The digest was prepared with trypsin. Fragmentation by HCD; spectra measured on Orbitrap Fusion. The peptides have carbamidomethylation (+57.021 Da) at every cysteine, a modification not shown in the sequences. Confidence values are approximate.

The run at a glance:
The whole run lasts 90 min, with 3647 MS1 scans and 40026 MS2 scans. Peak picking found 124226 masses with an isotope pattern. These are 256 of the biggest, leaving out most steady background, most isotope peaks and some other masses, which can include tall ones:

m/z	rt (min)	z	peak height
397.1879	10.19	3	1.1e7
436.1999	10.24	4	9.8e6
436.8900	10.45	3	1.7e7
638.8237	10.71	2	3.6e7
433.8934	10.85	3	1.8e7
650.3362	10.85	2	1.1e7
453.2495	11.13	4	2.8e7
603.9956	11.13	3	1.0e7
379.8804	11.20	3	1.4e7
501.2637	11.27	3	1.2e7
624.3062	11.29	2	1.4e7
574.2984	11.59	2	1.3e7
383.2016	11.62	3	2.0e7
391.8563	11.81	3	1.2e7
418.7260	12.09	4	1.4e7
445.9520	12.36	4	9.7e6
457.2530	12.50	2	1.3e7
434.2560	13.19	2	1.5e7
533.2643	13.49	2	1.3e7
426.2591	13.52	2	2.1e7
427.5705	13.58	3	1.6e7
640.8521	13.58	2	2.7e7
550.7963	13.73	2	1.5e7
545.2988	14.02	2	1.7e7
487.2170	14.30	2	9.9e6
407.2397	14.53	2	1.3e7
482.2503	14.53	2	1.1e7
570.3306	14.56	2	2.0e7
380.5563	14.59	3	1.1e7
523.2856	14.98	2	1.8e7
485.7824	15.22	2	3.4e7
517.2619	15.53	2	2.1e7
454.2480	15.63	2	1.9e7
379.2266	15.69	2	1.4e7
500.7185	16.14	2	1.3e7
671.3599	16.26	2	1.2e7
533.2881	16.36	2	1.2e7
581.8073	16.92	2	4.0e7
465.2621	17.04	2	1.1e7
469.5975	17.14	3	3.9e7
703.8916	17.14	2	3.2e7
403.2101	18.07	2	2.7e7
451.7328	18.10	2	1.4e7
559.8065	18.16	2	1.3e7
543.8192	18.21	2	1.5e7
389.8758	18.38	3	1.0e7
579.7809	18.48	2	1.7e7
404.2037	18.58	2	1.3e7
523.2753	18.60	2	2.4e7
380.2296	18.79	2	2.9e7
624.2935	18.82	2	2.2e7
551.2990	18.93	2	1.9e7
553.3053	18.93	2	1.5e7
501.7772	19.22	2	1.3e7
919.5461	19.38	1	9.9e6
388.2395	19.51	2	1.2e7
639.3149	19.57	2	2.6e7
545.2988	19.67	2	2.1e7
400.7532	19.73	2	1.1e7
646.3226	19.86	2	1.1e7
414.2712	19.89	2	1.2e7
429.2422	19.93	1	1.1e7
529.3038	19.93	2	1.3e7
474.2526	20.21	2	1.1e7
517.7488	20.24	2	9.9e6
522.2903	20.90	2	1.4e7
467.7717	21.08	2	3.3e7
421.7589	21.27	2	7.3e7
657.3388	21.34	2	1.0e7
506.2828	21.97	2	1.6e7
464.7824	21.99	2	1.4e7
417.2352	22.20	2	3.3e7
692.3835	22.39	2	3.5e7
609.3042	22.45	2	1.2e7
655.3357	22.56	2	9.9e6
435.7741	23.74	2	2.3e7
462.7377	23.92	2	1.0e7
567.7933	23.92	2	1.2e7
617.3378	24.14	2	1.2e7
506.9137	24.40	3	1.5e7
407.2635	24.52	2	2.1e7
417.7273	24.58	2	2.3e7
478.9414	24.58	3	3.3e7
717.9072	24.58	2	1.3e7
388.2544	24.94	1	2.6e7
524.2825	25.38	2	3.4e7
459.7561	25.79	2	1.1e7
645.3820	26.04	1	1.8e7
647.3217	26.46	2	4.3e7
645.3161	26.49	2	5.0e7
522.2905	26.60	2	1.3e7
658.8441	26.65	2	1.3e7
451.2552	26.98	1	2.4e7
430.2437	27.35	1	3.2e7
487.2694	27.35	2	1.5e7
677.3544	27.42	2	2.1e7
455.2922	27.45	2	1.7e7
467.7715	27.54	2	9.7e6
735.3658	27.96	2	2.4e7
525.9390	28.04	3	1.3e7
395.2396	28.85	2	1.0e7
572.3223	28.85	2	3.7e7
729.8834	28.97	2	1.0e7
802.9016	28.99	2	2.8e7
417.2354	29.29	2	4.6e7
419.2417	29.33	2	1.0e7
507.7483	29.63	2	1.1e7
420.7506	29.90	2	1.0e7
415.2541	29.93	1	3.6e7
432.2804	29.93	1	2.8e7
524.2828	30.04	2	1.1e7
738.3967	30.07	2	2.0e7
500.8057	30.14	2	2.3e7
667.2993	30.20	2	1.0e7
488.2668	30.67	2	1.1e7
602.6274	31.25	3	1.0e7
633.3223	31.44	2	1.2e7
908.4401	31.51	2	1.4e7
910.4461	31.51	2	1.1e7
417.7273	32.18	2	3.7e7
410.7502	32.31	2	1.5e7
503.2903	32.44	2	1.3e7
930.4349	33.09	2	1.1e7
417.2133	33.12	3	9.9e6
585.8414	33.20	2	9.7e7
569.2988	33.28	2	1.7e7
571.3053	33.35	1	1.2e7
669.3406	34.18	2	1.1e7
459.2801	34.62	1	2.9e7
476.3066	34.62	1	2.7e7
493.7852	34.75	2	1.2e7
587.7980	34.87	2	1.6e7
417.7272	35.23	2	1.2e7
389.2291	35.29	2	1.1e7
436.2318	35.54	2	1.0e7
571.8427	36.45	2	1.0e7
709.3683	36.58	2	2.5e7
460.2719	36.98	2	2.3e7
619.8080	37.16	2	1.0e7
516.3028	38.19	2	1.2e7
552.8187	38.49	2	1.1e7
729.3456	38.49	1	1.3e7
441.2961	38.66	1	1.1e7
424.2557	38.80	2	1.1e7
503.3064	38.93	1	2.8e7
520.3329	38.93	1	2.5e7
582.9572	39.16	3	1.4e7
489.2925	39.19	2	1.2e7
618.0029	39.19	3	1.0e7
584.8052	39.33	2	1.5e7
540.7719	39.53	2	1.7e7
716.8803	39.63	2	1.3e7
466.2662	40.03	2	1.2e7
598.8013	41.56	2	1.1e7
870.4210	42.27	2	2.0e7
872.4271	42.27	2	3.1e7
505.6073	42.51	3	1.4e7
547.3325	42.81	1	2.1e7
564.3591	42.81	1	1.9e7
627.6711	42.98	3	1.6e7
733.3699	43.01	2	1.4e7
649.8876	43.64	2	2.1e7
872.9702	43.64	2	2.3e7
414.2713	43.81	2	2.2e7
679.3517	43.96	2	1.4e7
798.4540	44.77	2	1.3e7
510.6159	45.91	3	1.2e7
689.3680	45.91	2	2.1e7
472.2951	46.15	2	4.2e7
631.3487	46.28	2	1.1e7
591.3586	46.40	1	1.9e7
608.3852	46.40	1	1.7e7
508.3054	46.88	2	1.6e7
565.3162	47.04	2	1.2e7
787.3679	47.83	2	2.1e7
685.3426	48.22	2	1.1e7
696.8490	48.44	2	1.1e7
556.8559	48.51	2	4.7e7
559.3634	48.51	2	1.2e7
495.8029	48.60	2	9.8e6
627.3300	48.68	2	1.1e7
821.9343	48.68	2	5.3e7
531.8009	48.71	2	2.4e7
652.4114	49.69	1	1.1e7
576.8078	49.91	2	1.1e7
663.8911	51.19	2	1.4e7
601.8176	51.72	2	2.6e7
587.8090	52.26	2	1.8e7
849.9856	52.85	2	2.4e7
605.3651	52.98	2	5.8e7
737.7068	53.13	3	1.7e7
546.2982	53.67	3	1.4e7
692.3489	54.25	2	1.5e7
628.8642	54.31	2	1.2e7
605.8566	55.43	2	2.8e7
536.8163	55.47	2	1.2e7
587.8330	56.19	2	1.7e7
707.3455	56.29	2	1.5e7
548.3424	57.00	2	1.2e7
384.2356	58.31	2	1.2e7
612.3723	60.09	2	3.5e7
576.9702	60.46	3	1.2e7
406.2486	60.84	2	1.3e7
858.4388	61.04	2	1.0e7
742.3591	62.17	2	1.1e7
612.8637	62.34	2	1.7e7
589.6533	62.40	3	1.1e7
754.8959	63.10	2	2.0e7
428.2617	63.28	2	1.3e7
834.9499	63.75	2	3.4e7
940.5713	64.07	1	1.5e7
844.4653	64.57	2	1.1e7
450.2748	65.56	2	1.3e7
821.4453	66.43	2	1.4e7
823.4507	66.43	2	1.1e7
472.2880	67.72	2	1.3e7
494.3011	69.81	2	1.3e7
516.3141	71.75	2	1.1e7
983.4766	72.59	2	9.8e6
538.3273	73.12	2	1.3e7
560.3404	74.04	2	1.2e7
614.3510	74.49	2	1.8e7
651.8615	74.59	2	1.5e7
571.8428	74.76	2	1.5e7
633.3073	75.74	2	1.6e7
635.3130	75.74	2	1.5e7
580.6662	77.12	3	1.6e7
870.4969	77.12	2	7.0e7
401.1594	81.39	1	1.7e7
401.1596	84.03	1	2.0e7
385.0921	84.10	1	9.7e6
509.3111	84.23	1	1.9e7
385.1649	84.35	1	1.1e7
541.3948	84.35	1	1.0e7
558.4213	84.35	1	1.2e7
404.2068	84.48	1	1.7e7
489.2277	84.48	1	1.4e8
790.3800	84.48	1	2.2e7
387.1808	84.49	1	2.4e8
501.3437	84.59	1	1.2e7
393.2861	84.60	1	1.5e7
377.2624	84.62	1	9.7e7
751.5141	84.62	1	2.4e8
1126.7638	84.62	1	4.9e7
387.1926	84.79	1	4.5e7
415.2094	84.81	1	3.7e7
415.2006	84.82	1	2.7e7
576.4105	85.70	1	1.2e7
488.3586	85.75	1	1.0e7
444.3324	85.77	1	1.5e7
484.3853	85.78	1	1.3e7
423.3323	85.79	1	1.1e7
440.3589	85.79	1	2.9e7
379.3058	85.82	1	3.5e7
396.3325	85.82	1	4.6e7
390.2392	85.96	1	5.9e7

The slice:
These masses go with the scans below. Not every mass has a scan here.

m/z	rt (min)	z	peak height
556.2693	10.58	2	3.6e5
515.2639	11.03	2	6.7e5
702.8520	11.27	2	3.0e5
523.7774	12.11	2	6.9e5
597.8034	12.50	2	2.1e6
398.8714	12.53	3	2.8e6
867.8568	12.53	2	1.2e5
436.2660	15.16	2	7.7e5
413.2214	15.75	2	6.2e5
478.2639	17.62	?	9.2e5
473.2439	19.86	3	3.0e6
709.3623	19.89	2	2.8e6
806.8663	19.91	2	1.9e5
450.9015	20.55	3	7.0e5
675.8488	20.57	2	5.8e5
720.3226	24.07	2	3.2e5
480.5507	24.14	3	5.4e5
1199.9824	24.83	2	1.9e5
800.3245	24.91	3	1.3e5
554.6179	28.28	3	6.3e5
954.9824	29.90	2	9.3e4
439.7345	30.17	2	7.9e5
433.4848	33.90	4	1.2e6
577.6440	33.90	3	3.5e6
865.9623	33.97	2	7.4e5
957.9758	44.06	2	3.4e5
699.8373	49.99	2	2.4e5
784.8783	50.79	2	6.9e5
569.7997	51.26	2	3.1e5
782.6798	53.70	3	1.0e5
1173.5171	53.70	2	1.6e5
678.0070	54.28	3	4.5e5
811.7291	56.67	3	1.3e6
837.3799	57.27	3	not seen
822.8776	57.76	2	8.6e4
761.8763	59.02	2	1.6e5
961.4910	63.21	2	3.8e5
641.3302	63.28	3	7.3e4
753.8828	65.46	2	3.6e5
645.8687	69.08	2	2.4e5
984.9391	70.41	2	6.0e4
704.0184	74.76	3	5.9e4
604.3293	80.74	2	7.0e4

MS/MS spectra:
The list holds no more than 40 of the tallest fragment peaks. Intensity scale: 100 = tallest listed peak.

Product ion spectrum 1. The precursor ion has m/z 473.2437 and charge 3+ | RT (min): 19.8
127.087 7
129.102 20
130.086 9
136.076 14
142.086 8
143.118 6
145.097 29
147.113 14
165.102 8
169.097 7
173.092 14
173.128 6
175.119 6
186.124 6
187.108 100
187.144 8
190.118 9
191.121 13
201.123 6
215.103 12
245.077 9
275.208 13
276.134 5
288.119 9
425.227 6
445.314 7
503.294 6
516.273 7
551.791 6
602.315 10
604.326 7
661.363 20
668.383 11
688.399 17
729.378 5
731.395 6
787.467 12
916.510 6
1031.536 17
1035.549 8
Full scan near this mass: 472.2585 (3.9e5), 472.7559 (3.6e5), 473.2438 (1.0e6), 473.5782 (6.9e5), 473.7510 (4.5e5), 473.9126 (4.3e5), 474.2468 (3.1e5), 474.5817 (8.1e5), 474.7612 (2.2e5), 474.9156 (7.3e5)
Peak identities: 129.10 y1-H2O, 130.09 y1-NH3, 145.10 int TA-CO, 147.11 y1, 173.09 int TA, 173.13 int VT-CO, 187.11 a2, 201.12 int VT, 215.10 b2, 245.08 int DE, 275.21 y2, 288.12 int TAD, 445.31 y4, 516.27 y9++, 551.79 y10++, 602.32 y11++, 688.40 y6, 787.47 y7, 916.51 y8, 1031.54 y9
Peptide: DVTADEVNEAVKK (0.99)

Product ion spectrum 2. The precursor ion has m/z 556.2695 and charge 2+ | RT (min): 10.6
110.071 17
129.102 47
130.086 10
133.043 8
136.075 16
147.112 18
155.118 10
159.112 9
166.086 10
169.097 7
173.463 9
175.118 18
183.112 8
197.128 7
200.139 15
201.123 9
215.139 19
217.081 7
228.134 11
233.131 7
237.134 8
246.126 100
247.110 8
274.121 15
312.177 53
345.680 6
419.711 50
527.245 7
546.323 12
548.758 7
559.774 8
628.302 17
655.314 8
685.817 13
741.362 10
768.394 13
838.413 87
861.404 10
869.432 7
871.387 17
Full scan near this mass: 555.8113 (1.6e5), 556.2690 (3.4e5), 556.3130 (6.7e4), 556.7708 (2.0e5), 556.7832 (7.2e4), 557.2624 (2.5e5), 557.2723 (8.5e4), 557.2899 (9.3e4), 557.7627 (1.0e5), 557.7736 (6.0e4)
Peak identities: 110.07 imm H, 133.04 a1, 175.12 y1, 246.13 a2, 274.12 b2, 312.18 y2, 419.71 y8++, 527.25 int PGSVAD, 741.36 y7, 838.41 y8
Peptide: CIPGSVADHR (0.65)

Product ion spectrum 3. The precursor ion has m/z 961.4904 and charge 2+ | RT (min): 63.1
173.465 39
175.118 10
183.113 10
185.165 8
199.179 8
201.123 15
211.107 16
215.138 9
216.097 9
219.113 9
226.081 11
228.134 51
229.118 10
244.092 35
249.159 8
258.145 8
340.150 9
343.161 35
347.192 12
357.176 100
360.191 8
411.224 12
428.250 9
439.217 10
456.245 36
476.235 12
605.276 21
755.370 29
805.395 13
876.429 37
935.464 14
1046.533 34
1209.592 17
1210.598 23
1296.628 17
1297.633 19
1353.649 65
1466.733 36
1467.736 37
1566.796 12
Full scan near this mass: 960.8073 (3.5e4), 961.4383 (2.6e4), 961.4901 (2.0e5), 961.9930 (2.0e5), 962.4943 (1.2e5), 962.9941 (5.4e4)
Peak identities: 211.11 b2-NH3, 228.13 b2, 258.15 y2-H2O, 347.19 y3, 476.24 y4, 605.28 y5, 805.40 y7, 1046.53 b10, 1209.59 y11, 1210.60 y11 M+1, 1296.63 y12, 1297.63 y12 M+1
Peptide: INAVLN[Deamidated]SYGIASLEEAEK (0.85)

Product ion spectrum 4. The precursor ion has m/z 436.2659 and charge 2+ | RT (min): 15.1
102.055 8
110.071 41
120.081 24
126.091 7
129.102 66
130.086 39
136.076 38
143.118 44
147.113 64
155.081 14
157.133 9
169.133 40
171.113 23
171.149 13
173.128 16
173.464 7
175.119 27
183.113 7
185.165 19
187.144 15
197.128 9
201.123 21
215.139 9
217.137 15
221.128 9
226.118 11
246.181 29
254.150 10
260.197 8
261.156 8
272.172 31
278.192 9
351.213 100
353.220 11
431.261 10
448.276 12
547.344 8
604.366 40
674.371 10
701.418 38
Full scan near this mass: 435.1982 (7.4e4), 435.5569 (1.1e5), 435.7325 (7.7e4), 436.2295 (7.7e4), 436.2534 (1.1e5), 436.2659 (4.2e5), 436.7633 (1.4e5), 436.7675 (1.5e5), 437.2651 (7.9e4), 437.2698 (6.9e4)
Peak identities: 129.10 y1-H2O, 130.09 y1-NH3, 143.12 a2, 147.11 y1, 155.08 int PG, 171.11 b2, 173.13 int VT-CO, 183.11 int VT-H2O, 201.12 int VT, 226.12 int APG, 254.15 int PGV, 260.20 y2, 351.21 y7++, 448.28 y4, 547.34 y5, 604.37 y6, 701.42 y7
Peptide: VAPGVTSLK (0.99)

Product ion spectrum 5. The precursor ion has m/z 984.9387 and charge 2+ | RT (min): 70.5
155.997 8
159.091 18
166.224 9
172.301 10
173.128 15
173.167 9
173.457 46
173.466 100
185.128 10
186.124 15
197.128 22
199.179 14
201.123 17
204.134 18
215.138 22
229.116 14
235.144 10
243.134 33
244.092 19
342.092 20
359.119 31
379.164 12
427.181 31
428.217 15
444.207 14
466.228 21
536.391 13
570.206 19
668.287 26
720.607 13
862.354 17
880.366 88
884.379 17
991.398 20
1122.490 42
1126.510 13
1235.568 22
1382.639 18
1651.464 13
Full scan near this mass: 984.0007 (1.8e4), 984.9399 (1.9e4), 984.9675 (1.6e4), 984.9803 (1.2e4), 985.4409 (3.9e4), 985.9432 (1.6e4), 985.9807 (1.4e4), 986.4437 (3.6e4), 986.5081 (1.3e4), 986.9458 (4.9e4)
Peak identities: 186.12 y2-H2O, 201.12 int DI-CO, 204.13 y2, 215.14 int IE-CO, 229.12 int DI, 243.13 int IE, 244.09 b2, 342.09 b3-NH3, 359.12 b3, 466.23 y4, 570.21 b5-NH3, 668.29 y6, 862.35 y8-H2O, 880.37 y8, 991.40 y9-H2O, 1122.49 y10, 1235.57 y11, 1382.64 y12
Peptide: QDDIDFIIEPDSDFDGK (0.99)

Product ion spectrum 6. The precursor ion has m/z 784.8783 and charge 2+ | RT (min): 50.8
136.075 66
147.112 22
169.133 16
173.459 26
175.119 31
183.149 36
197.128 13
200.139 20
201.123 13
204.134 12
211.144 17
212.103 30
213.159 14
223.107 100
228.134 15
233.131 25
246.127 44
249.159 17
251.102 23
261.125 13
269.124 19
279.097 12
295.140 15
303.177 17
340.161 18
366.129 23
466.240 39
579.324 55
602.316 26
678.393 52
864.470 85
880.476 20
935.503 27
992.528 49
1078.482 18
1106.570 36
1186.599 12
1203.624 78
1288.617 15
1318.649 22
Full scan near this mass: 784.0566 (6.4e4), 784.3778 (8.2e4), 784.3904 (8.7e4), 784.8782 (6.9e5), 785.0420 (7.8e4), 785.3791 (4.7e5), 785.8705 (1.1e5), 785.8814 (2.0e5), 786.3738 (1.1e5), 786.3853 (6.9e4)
Peak identities: 136.08 imm Y, 175.12 y1, 212.10 int PN, 213.16 int VL, 223.11 a2, 251.10 b2, 269.12 int PNG, 279.10 int YD, 303.18 y2, 340.16 int PNGA, 366.13 b3, 466.24 y3, 579.32 y4, 602.32 y10++, 678.39 y5, 864.47 y6, 935.50 y7, 992.53 y8, 1106.57 y9, 1186.60 y10-NH3, 1203.62 y10, 1318.65 y11
Peptide: SYDPNGAWVLYQR (0.99)

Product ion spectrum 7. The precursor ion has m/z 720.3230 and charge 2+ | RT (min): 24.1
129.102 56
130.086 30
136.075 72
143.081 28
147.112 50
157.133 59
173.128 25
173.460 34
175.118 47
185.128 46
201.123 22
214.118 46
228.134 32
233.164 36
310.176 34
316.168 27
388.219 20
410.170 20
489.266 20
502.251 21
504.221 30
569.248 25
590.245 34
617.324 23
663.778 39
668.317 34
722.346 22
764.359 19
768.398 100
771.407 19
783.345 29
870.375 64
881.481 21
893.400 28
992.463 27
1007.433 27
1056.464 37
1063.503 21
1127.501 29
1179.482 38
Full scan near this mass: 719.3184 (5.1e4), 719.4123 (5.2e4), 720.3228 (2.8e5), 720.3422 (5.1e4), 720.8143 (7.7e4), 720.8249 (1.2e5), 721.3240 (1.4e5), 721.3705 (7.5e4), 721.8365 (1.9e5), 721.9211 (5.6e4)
Peak identities: 136.08 imm Y, 175.12 y1, 233.16 a2, 504.22 y8++, 569.25 y4, 590.25 y10++, 663.78 y11++, 668.32 y5, 783.35 y6, 870.38 y7, 1007.43 y8, 1179.48 y10
Peptide: IFGDHSDVYACR (0.99)

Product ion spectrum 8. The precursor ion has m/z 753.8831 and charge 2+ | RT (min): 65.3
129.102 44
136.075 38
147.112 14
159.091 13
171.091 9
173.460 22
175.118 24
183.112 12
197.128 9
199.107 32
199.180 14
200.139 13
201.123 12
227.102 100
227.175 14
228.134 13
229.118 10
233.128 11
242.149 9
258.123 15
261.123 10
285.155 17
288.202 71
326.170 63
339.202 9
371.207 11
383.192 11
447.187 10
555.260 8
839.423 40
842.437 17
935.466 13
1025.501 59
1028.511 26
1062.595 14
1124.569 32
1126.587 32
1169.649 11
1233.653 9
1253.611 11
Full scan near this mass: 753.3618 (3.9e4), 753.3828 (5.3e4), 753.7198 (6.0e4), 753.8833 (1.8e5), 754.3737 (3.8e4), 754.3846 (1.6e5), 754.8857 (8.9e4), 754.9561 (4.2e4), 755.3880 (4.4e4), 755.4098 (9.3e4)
Peak identities: 129.10 a2, 136.08 imm Y, 159.09 imm W, 175.12 y1, 288.20 y2, 326.17 int VPE, 383.19 b4, 839.42 y7, 1025.50 y8, 1124.57 y9, 1253.61 y10
Peptide: GVPEVWSSVYDIR (0.99)

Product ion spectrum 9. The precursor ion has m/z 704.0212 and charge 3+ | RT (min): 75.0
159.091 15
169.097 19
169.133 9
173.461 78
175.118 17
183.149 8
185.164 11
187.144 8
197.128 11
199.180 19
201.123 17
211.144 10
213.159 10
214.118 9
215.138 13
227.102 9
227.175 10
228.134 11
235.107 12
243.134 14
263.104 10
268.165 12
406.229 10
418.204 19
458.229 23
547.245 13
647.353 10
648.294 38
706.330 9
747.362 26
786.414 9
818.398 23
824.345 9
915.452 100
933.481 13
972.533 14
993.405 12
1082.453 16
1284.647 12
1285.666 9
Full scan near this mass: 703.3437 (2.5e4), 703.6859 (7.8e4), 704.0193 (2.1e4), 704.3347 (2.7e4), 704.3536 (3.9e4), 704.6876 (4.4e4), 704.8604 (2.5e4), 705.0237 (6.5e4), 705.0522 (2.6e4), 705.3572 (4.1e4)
Peak identities: 406.23 y4, 824.35 b7, 972.53 y10
Peptide: EADYTMLLEAGPEIAVASTK as its M+1 isotope (0.60)

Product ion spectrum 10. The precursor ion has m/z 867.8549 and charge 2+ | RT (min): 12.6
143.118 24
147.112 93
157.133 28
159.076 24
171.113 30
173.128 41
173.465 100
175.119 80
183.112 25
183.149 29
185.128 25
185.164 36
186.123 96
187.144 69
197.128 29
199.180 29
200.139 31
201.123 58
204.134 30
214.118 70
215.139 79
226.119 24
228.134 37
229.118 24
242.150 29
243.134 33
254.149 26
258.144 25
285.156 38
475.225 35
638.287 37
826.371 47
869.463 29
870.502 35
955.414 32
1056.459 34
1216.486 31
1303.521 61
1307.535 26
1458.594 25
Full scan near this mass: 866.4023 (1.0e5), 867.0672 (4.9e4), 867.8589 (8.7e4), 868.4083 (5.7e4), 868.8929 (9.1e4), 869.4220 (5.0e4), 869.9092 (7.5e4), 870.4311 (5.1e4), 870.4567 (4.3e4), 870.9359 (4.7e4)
Peak identities: 175.12 y1, 186.12 a2, 214.12 b2, 285.16 b3, 475.23 y4, 638.29 y5, 826.37 y7, 955.41 y8, 1056.46 y9, 1216.49 y10, 1303.52 y11
Peptide: NVAM[Oxidation]SCTESTYGNER (0.99)

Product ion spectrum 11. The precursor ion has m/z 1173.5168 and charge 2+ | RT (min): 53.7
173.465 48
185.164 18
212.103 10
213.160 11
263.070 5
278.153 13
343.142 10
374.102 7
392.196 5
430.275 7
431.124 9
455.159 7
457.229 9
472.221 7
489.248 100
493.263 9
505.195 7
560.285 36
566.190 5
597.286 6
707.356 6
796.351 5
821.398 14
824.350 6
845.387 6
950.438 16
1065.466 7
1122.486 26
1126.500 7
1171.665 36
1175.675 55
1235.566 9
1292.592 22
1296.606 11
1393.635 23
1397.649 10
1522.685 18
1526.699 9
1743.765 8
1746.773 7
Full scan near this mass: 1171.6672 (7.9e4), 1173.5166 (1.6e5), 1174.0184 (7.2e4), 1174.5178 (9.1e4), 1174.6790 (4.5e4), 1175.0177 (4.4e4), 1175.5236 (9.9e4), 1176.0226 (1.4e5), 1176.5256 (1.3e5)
Peak identities: 185.16 a2, 212.10 int PN, 213.16 b2, 263.07 int DM[Oxidation], 278.15 y2, 343.14 int PNM, 392.20 y3, 457.23 b4, 472.22 y4-NH3, 489.25 y4, 505.20 int LEDM[Oxidation], 560.29 y5, 597.29 b6-CH4SO, 707.36 y6, 796.35 a7, 821.40 y8, 824.35 b7, 950.44 y9, 1065.47 y10, 1122.49 y11, 1235.57 y12, 1292.59 y13, 1393.64 y14, 1522.69 y15
Peptide: VLEDM[Oxidation]GYETGLGDEGGFAPNMK (0.99)

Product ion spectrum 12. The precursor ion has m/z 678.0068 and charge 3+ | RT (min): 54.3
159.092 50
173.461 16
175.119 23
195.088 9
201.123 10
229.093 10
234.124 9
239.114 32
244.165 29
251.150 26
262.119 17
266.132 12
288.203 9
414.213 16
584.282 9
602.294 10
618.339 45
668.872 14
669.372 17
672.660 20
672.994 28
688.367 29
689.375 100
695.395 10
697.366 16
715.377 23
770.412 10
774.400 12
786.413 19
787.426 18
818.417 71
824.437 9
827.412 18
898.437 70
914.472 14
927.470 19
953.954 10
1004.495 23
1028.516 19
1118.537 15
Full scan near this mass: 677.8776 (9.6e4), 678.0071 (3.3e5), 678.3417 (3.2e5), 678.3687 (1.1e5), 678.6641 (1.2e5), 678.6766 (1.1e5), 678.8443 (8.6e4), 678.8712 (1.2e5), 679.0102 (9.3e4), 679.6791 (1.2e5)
Peak identities: 159.09 imm W, 175.12 y1, 251.15 b2, 288.20 y2, 414.21 b3, 584.28 b5-H2O, 602.29 b5, 618.34 y5, 689.38 y6, 697.37 b6-H2O, 715.38 b6, 786.41 b7, 818.42 y7, 914.47 b8, 1004.50 y8, 1028.52 b9, 1118.54 y9
Peptide: LHYSTIAQNWEAGCIIR (0.99)

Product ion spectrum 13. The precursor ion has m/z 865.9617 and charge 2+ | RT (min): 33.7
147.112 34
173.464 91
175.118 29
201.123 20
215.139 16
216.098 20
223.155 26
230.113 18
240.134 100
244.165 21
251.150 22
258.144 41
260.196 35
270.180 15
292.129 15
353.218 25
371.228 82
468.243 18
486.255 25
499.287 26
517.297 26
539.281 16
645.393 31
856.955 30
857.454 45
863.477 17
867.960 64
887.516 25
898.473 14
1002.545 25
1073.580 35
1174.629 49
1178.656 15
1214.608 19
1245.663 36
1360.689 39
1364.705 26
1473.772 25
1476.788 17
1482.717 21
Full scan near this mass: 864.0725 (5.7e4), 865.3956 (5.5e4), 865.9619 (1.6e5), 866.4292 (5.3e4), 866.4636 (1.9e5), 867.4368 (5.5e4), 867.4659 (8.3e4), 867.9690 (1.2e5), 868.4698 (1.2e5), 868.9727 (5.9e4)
Peak identities: 147.11 y1, 240.13 b2-H2O, 258.14 b2, 260.20 y2, 353.22 b3-H2O, 371.23 b3, 468.24 b4-H2O, 486.26 b4, 499.29 y4-H2O, 517.30 y4, 539.28 b5-H2O, 645.39 y5, 856.96 precursor-H2O++, 857.45 precursor-NH3++, 887.52 y7, 1002.55 y8, 1073.58 y9, 1174.63 y10, 1245.66 y11, 1360.69 y12, 1473.77 y13
Peptide: EKLDATADEIKQEIK (0.99)

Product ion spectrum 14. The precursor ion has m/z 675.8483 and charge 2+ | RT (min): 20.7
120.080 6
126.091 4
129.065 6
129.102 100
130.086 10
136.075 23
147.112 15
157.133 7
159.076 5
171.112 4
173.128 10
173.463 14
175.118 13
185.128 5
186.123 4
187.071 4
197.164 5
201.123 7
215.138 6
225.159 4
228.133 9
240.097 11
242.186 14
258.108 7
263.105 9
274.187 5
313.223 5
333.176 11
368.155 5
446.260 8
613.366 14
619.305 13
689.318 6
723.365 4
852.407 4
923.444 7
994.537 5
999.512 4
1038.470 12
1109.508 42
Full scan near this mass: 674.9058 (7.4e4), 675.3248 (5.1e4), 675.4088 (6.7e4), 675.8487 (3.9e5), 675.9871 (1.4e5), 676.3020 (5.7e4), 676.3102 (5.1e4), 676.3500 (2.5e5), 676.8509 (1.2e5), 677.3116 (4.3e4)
Peak identities: 129.10 y1-H2O, 130.09 y1-NH3, 136.08 imm Y, 147.11 y1, 225.16 b2-NH3, 242.19 b2, 258.11 int ADA, 313.22 b3, 333.18 y3, 446.26 y4, 619.31 y11++, 723.37 y6, 852.41 y7, 923.44 y8, 1038.47 y9, 1109.51 y10
Peptide: LKADAENYLGEK (0.99)

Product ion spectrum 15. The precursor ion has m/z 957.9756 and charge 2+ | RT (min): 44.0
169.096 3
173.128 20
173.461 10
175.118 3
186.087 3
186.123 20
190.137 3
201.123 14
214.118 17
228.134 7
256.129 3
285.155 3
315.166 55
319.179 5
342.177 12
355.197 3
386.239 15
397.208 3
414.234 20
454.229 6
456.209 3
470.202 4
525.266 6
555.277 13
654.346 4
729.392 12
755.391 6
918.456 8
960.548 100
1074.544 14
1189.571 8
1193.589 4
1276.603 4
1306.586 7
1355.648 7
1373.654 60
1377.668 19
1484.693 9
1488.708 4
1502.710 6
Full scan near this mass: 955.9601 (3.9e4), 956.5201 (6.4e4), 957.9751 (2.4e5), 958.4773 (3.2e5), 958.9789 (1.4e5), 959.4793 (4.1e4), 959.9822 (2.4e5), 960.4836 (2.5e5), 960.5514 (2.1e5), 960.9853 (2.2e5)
Peak identities: 173.13 a2, 186.12 int NV-CO, 201.12 b2, 214.12 int NV, 228.13 int IN, 315.17 b3, 342.18 int NVQ, 386.24 a4, 397.21 y3, 414.23 b4, 454.23 y4, 456.21 int PSN[Deamidated]GV, 525.27 b5-NH3, 555.28 y5, 654.35 y6, 755.39 y7, 918.46 y8, 1074.54 y10, 1189.57 y11, 1276.60 y12, 1355.65 y13-H2O, 1373.65 y13, 1484.69 y14-NH3
Peptide: SINVQPSN[Deamidated]GVYTVTGSYK (0.99)

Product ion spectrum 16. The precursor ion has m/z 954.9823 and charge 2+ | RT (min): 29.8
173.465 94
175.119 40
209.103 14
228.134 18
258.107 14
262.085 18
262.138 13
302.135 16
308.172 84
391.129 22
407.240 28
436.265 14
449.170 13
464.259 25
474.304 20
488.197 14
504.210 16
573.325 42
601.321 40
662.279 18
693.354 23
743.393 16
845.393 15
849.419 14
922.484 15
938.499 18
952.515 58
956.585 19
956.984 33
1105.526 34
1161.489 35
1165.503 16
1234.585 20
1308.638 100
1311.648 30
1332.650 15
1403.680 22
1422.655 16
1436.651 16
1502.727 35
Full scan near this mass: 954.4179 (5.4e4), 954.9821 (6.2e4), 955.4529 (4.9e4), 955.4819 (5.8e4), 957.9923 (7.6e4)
Peak identities: 175.12 y1, 308.17 b3, 407.24 b4, 436.27 a5, 464.26 b5, 474.30 y4, 573.33 a6, 601.32 b6, 1308.64 y12, 1502.73 y14
Peptide: GLHVGHPEGYTATDIVSR (0.90)

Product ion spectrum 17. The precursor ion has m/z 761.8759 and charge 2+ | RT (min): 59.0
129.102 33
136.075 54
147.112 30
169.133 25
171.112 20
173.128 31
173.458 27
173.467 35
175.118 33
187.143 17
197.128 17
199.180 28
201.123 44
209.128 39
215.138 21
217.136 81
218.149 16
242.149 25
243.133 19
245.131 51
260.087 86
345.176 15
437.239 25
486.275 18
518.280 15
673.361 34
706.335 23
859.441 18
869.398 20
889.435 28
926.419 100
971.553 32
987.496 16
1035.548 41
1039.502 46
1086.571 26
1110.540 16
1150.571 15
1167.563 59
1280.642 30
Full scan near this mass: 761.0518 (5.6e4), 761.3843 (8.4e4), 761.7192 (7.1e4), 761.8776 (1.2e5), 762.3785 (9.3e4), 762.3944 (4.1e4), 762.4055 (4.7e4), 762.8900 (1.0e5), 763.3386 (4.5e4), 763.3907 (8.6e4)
Peak identities: 129.10 y1-H2O, 136.08 imm Y, 147.11 y1, 201.12 y2-NH3, 218.15 y2, 260.09 b3, 518.28 y9++, 1035.55 y9, 1150.57 y10
Peptide: SGDIDPAIMEYIAK (0.90)

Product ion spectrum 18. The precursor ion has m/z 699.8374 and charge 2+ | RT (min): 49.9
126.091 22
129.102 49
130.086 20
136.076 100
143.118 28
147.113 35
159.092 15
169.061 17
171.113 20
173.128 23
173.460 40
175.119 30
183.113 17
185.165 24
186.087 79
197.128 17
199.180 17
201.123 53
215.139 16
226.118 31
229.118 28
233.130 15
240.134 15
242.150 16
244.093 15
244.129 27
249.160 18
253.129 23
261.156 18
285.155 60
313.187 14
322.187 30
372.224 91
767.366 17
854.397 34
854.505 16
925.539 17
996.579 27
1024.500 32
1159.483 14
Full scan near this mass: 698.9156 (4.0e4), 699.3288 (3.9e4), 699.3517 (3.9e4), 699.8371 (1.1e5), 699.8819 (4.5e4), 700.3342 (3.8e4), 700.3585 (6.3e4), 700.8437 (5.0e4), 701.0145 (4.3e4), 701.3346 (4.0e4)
Peak identities: 175.12 y1, 226.12 b3-H2O, 244.13 b3, 322.19 y2, 767.37 y7, 854.40 y8, 1024.50 y10
Peptide: SGVMGLSGVSSDFR (0.90)

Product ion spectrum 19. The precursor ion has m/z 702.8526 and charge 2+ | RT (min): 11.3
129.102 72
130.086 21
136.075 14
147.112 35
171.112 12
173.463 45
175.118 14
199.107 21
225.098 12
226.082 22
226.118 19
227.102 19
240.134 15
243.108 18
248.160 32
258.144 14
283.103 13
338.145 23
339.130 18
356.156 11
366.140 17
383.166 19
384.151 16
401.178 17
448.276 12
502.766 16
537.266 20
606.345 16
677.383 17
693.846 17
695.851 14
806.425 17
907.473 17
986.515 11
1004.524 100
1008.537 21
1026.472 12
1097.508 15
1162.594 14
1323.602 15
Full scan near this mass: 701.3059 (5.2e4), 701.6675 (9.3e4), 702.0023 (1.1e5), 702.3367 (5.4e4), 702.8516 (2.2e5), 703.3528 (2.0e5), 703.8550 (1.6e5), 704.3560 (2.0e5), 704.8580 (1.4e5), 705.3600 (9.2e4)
Peak identities: 129.10 y1-H2O, 130.09 y1-NH3, 147.11 y1, 171.11 int TP-CO, 199.11 int TP, 225.10 b2-H2O, 226.08 b2-NH3, 243.11 b2, 248.16 y2, 283.10 b3-NH3, 383.17 b4-H2O, 384.15 b4-NH3, 401.18 b4, 448.28 y4, 502.77 y10++, 606.35 y6, 677.38 y7, 693.85 precursor-H2O++, 806.43 y8, 907.47 y9, 986.52 y10-H2O, 1004.52 y10, 1162.59 y12
Peptide: QNGTPTEASATVTK (0.99)

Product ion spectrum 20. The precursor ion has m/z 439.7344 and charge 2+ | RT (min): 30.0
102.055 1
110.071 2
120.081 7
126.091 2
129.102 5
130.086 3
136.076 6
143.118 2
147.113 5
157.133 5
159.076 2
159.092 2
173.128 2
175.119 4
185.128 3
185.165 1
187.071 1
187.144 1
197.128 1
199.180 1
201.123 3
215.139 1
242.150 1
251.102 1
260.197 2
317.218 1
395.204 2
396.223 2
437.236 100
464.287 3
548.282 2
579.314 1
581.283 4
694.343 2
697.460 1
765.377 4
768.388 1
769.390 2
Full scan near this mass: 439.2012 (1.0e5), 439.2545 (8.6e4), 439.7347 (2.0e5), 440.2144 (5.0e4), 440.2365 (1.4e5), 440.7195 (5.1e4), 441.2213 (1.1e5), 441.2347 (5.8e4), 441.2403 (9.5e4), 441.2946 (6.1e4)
Peak identities: 120.08 imm F, 129.10 y1-H2O, 130.09 y1-NH3, 147.11 y1, 157.13 a2, 185.13 b2, 260.20 y2, 317.22 y3, 464.29 y4, 579.31 y5, 694.34 y6, 765.38 y7
Peptide: IADDFGIK (0.99)

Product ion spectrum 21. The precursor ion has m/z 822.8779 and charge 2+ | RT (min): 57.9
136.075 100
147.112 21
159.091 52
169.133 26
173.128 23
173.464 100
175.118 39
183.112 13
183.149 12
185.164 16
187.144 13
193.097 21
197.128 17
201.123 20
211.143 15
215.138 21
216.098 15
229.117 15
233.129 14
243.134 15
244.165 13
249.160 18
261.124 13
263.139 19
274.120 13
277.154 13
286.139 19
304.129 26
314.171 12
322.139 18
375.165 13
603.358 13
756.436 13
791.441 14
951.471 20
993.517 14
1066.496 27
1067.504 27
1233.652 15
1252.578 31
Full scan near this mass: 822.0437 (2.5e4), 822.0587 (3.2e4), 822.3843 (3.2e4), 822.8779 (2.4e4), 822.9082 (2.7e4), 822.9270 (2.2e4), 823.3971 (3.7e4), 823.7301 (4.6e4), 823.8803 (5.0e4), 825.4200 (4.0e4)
Peak identities: 136.08 imm Y, 159.09 imm W, 175.12 y1, 193.10 a2, 286.14 int TSP, 304.13 b3-H2O, 322.14 b3, 375.17 b4-H2O, 603.36 y5, 791.44 y7, 951.47 y8, 1066.50 y9, 1067.50 y9 M+1, 1252.58 y10
Peptide: GYTAWDCTSPAFLR (0.99)

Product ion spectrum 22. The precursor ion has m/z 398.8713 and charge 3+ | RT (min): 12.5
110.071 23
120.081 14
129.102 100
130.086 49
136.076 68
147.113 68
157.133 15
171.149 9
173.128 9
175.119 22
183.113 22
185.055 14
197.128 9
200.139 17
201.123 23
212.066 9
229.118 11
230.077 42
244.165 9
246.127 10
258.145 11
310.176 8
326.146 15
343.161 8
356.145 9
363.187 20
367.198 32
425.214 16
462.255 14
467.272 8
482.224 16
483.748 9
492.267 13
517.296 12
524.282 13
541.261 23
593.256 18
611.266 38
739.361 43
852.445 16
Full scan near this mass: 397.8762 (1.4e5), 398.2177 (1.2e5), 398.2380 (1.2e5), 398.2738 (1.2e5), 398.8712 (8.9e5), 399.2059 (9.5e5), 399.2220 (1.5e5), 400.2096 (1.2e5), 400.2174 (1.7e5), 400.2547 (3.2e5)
Peak identities: 129.10 y1-H2O, 130.09 y1-NH3, 136.08 imm Y, 147.11 y1, 201.12 a2, 229.12 b2, 230.08 int DN, 258.15 int KE, 310.18 y2, 343.16 b3, 367.20 y3, 482.22 y4, 483.75 y8++, 541.26 y9++, 593.26 y5-H2O, 611.27 y5, 739.36 y6, 852.45 y7
Peptide: LDNLKEDGYK (0.99)

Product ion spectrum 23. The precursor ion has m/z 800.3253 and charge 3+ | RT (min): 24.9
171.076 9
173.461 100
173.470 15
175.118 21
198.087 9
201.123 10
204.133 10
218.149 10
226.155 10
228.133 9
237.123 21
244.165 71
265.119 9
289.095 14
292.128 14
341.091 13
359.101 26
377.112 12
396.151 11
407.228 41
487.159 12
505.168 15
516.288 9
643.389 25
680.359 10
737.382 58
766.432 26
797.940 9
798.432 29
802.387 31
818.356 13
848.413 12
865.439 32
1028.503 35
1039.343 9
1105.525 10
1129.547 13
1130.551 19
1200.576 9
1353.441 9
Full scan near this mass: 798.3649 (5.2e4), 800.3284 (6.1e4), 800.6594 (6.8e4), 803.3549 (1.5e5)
Peak identities: 226.16 y2-H2O, 237.12 int TY-CO, 244.17 y2, 265.12 int TY, 289.10 int CQ, 292.13 int YQ, 359.10 b3-H2O, 377.11 b3, 407.23 y3, 487.16 b4-H2O, 505.17 b4, 680.36 y6, 737.38 y7, 848.41 y8-NH3, 865.44 y8, 1028.50 y9, 1039.34 b9, 1129.55 y10, 1200.58 y11, 1353.44 b12-H2O
Peptide: ESCQCTGTDCATYQGSSVYPK (0.99)

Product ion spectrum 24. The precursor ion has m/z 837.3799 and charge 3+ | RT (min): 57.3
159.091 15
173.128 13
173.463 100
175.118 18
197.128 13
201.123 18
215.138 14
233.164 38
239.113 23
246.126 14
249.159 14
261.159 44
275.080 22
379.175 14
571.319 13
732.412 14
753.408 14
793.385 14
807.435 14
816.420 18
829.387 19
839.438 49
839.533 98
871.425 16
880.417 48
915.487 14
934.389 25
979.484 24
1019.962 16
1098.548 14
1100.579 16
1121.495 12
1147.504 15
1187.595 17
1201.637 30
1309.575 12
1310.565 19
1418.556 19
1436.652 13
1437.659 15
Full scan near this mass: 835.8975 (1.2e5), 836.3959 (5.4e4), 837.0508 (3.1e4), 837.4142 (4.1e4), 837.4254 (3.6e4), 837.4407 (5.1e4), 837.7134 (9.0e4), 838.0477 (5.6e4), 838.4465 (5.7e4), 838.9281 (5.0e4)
Peak identities: 175.12 y1, 379.18 y3, 793.39 y7, 816.42 y8-CH4SO, 880.42 y8, 915.49 y9-CH4SO, 979.48 y9
Peptide: ASATESYGYNEDEIVSSDIVGM[Oxidation]R as its M+1 isotope (0.60)

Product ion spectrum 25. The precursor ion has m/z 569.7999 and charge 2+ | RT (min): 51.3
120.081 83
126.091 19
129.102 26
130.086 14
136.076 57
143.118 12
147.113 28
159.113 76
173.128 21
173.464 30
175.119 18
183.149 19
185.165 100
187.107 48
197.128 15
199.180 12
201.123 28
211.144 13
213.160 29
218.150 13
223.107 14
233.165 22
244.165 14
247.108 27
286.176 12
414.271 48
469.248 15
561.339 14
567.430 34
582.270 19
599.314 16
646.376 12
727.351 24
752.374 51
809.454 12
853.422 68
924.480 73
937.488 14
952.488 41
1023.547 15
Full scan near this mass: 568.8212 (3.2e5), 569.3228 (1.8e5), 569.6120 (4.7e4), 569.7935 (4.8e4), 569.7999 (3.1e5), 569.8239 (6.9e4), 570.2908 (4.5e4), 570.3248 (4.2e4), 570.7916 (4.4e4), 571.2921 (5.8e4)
Peak identities: 120.08 imm F, 159.11 a2, 175.12 y1, 187.11 b2, 286.18 b3, 582.27 y4, 752.37 y6, 853.42 y7, 952.49 y8
Peptide: SVVTGIEMFR (0.99)

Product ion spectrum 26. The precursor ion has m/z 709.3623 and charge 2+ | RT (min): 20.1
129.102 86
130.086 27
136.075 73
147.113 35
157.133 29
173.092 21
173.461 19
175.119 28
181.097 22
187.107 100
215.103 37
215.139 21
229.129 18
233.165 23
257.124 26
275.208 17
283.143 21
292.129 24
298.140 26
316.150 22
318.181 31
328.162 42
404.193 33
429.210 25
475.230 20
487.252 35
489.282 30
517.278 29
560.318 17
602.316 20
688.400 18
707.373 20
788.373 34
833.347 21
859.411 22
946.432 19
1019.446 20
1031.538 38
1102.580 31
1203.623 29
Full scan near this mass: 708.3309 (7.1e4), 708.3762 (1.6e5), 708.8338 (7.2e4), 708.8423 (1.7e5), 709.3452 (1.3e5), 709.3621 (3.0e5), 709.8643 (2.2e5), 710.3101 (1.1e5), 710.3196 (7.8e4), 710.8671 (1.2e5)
Same neutral mass as scan 1, at another charge and at about the same time. The peaks in common include scan 1's b2, y1, y2, y6, y9 and y11++.
Peak identities: 129.10 y1-H2O, 130.09 y1-NH3, 147.11 y1, 187.11 a2, 215.10 b2, 275.21 y2, 298.14 b3-H2O, 316.15 b3, 602.32 y11++, 688.40 y6, 1031.54 y9, 1102.58 y10, 1203.62 y11
Peptide: DVTADEVNEAVKK (0.99)

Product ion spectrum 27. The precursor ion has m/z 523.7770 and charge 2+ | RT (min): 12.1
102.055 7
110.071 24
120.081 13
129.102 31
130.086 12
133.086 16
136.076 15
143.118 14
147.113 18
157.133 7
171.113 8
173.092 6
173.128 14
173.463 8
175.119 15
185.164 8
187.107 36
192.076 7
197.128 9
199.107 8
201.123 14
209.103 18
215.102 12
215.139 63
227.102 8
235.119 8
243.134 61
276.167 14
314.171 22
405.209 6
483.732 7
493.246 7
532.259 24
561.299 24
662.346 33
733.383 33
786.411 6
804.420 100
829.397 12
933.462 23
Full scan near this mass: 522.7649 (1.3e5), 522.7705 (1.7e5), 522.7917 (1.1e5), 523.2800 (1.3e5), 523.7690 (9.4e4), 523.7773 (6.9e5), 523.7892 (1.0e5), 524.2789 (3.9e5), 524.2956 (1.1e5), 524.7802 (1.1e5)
Peak identities: 102.06 imm E, 173.09 int AT, 175.12 y1, 215.14 a2, 243.13 b2, 276.17 y2, 314.17 b3, 405.21 y3, 561.30 y5, 662.35 y6, 733.38 y7, 786.41 y8-H2O, 804.42 y8, 933.46 y9
Peptide: IEAATGVETR (0.99)

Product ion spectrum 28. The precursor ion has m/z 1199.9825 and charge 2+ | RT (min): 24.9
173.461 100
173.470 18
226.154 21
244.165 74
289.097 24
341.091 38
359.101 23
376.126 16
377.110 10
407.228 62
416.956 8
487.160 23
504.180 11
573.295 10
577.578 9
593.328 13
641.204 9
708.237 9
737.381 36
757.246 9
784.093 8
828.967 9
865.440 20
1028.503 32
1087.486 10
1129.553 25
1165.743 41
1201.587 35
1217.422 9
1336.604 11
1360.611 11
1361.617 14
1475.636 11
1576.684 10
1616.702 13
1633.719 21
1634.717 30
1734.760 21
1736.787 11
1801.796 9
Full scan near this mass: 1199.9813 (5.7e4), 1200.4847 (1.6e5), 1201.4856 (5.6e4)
The same neutral mass as scan 23, in a different charge state and at about the same time. The peaks in common include that scan's b3, y2, y3, y7, y8, y9 and y10.
Peak identities: 226.15 y2-H2O, 244.17 y2, 289.10 int CQ, 359.10 b3-H2O, 376.13 int SCQ, 377.11 b3, 407.23 y3, 487.16 b4-H2O, 593.33 y5, 737.38 y7, 865.44 y8, 1028.50 y9, 1129.55 y10, 1360.61 y12, 1361.62 y12 M+1, 1475.64 y13, 1576.68 y14, 1616.70 y15-NH3, 1633.72 y15, 1634.72 y15 M+1, 1734.76 y16
Peptide: ESCQCTGTDCATYQGSSVYPK (0.99)

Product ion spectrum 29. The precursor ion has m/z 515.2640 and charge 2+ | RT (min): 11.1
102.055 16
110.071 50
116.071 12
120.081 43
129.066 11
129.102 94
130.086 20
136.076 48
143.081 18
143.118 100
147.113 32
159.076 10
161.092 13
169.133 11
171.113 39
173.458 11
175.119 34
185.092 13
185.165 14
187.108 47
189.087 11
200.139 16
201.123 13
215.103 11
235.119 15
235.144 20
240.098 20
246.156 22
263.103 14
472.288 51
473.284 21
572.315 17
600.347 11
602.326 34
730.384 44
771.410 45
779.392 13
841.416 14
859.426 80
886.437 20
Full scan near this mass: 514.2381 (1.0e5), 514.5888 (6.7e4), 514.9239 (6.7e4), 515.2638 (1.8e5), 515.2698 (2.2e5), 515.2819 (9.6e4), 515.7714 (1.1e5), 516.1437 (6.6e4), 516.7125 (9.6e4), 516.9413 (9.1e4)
Peak identities: no ion series assigned
Peptide: unidentified

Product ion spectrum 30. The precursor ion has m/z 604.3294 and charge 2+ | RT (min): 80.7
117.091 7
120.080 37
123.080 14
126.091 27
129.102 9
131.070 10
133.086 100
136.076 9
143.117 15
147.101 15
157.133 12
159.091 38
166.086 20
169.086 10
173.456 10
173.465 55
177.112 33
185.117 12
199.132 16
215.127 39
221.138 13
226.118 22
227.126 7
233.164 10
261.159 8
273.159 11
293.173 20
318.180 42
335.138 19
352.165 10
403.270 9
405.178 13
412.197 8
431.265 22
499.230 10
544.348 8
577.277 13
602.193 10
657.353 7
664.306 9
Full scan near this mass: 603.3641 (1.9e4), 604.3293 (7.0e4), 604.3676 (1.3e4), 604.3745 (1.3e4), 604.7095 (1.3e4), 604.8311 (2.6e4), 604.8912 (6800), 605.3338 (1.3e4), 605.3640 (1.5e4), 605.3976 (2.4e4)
Peak identities: 120.08 imm F, 143.12 a2, 159.09 imm W, 166.09 y1, 318.18 b3, 352.17 y2, 403.27 a4, 412.20 int PQW, 431.27 b4, 499.23 int SPQW, 544.35 b5, 577.28 y4, 664.31 y5
Peptide: AVFIISPQWF (0.99)

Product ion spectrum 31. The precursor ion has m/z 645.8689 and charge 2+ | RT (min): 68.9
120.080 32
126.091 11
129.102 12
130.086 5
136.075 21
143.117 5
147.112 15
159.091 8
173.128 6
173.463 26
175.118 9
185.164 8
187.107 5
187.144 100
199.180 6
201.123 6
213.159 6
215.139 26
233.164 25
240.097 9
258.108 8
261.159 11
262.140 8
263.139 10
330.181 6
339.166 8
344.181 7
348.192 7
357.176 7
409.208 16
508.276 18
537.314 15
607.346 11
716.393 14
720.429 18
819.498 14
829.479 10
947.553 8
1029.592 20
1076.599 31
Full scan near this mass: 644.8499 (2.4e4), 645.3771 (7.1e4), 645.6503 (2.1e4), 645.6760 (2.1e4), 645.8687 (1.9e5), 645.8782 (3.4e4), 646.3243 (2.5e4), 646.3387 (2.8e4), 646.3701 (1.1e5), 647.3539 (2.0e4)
Peak identities: 120.08 imm F, 129.10 y1-H2O, 130.09 y1-NH3, 147.11 y1, 344.18 y3-NH3, 508.28 y4
Peptide: QVLESLIFDVK (0.55)
Looks chimeric with: IFSLLANVADVK/2 at m/z 645.38, with 261.16 b2, 348.19 b3, 716.39 y7, 829.48 y8, 1029.59 y10

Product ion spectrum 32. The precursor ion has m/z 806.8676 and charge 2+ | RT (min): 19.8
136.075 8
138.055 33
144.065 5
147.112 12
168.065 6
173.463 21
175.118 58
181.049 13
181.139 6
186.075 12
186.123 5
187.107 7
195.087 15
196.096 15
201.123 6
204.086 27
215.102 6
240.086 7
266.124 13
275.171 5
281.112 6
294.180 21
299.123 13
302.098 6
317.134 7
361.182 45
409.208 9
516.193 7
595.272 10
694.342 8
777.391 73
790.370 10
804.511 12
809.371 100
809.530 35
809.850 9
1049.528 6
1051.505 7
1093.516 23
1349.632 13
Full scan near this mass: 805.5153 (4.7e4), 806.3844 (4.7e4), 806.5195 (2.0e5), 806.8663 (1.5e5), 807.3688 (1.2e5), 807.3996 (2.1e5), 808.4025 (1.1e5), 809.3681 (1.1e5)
Peak identities: no ion series assigned
Peptide: unknown

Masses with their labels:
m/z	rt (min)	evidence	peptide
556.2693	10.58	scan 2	CIPGSVADHR (uncertain)
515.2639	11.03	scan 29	unassigned
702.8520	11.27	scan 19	QNGTPTEASATVTK
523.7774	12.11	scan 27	IEAATGVETR
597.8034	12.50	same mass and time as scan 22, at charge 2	LDNLKEDGYK
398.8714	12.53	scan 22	LDNLKEDGYK
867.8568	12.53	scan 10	NVAM[Oxidation]SCTESTYGNER
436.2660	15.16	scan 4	VAPGVTSLK
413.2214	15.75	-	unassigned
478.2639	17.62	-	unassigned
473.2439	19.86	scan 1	DVTADEVNEAVKK
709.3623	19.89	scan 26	DVTADEVNEAVKK
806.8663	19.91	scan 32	unassigned
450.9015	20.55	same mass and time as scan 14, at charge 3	LKADAENYLGEK
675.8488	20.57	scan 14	LKADAENYLGEK
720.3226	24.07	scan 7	IFGDHSDVYACR
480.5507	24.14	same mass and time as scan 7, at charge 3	IFGDHSDVYACR
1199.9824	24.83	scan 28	ESCQCTGTDCATYQGSSVYPK
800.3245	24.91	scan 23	ESCQCTGTDCATYQGSSVYPK
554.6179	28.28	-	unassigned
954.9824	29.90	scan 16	GLHVGHPEGYTATDIVSR
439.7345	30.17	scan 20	IADDFGIK
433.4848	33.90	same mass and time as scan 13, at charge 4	EKLDATADEIKQEIK
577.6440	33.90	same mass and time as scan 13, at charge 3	EKLDATADEIKQEIK
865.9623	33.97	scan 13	EKLDATADEIKQEIK
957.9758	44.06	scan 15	SINVQPSN[Deamidated]GVYTVTGSYK
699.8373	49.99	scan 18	SGVMGLSGVSSDFR
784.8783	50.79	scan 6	SYDPNGAWVLYQR
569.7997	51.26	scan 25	SVVTGIEMFR
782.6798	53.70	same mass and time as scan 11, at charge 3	VLEDM[Oxidation]GYETGLGDEGGFAPNMK
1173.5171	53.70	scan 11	VLEDM[Oxidation]GYETGLGDEGGFAPNMK
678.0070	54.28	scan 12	LHYSTIAQNWEAGCIIR
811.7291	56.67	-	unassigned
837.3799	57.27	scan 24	ASATESYGYNEDEIVSSDIVGM[Oxidation]R as its M+1 isotope (uncertain)
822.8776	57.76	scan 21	GYTAWDCTSPAFLR
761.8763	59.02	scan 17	SGDIDPAIMEYIAK
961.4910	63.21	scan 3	INAVLN[Deamidated]SYGIASLEEAEK
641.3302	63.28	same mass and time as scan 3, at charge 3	INAVLN[Deamidated]SYGIASLEEAEK
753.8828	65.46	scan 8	GVPEVWSSVYDIR
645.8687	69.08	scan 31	QVLESLIFDVK (uncertain)
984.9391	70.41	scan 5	QDDIDFIIEPDSDFDGK
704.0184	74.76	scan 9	EADYTMLLEAGPEIAVASTK as its M+1 isotope (uncertain)
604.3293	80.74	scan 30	AVFIISPQWF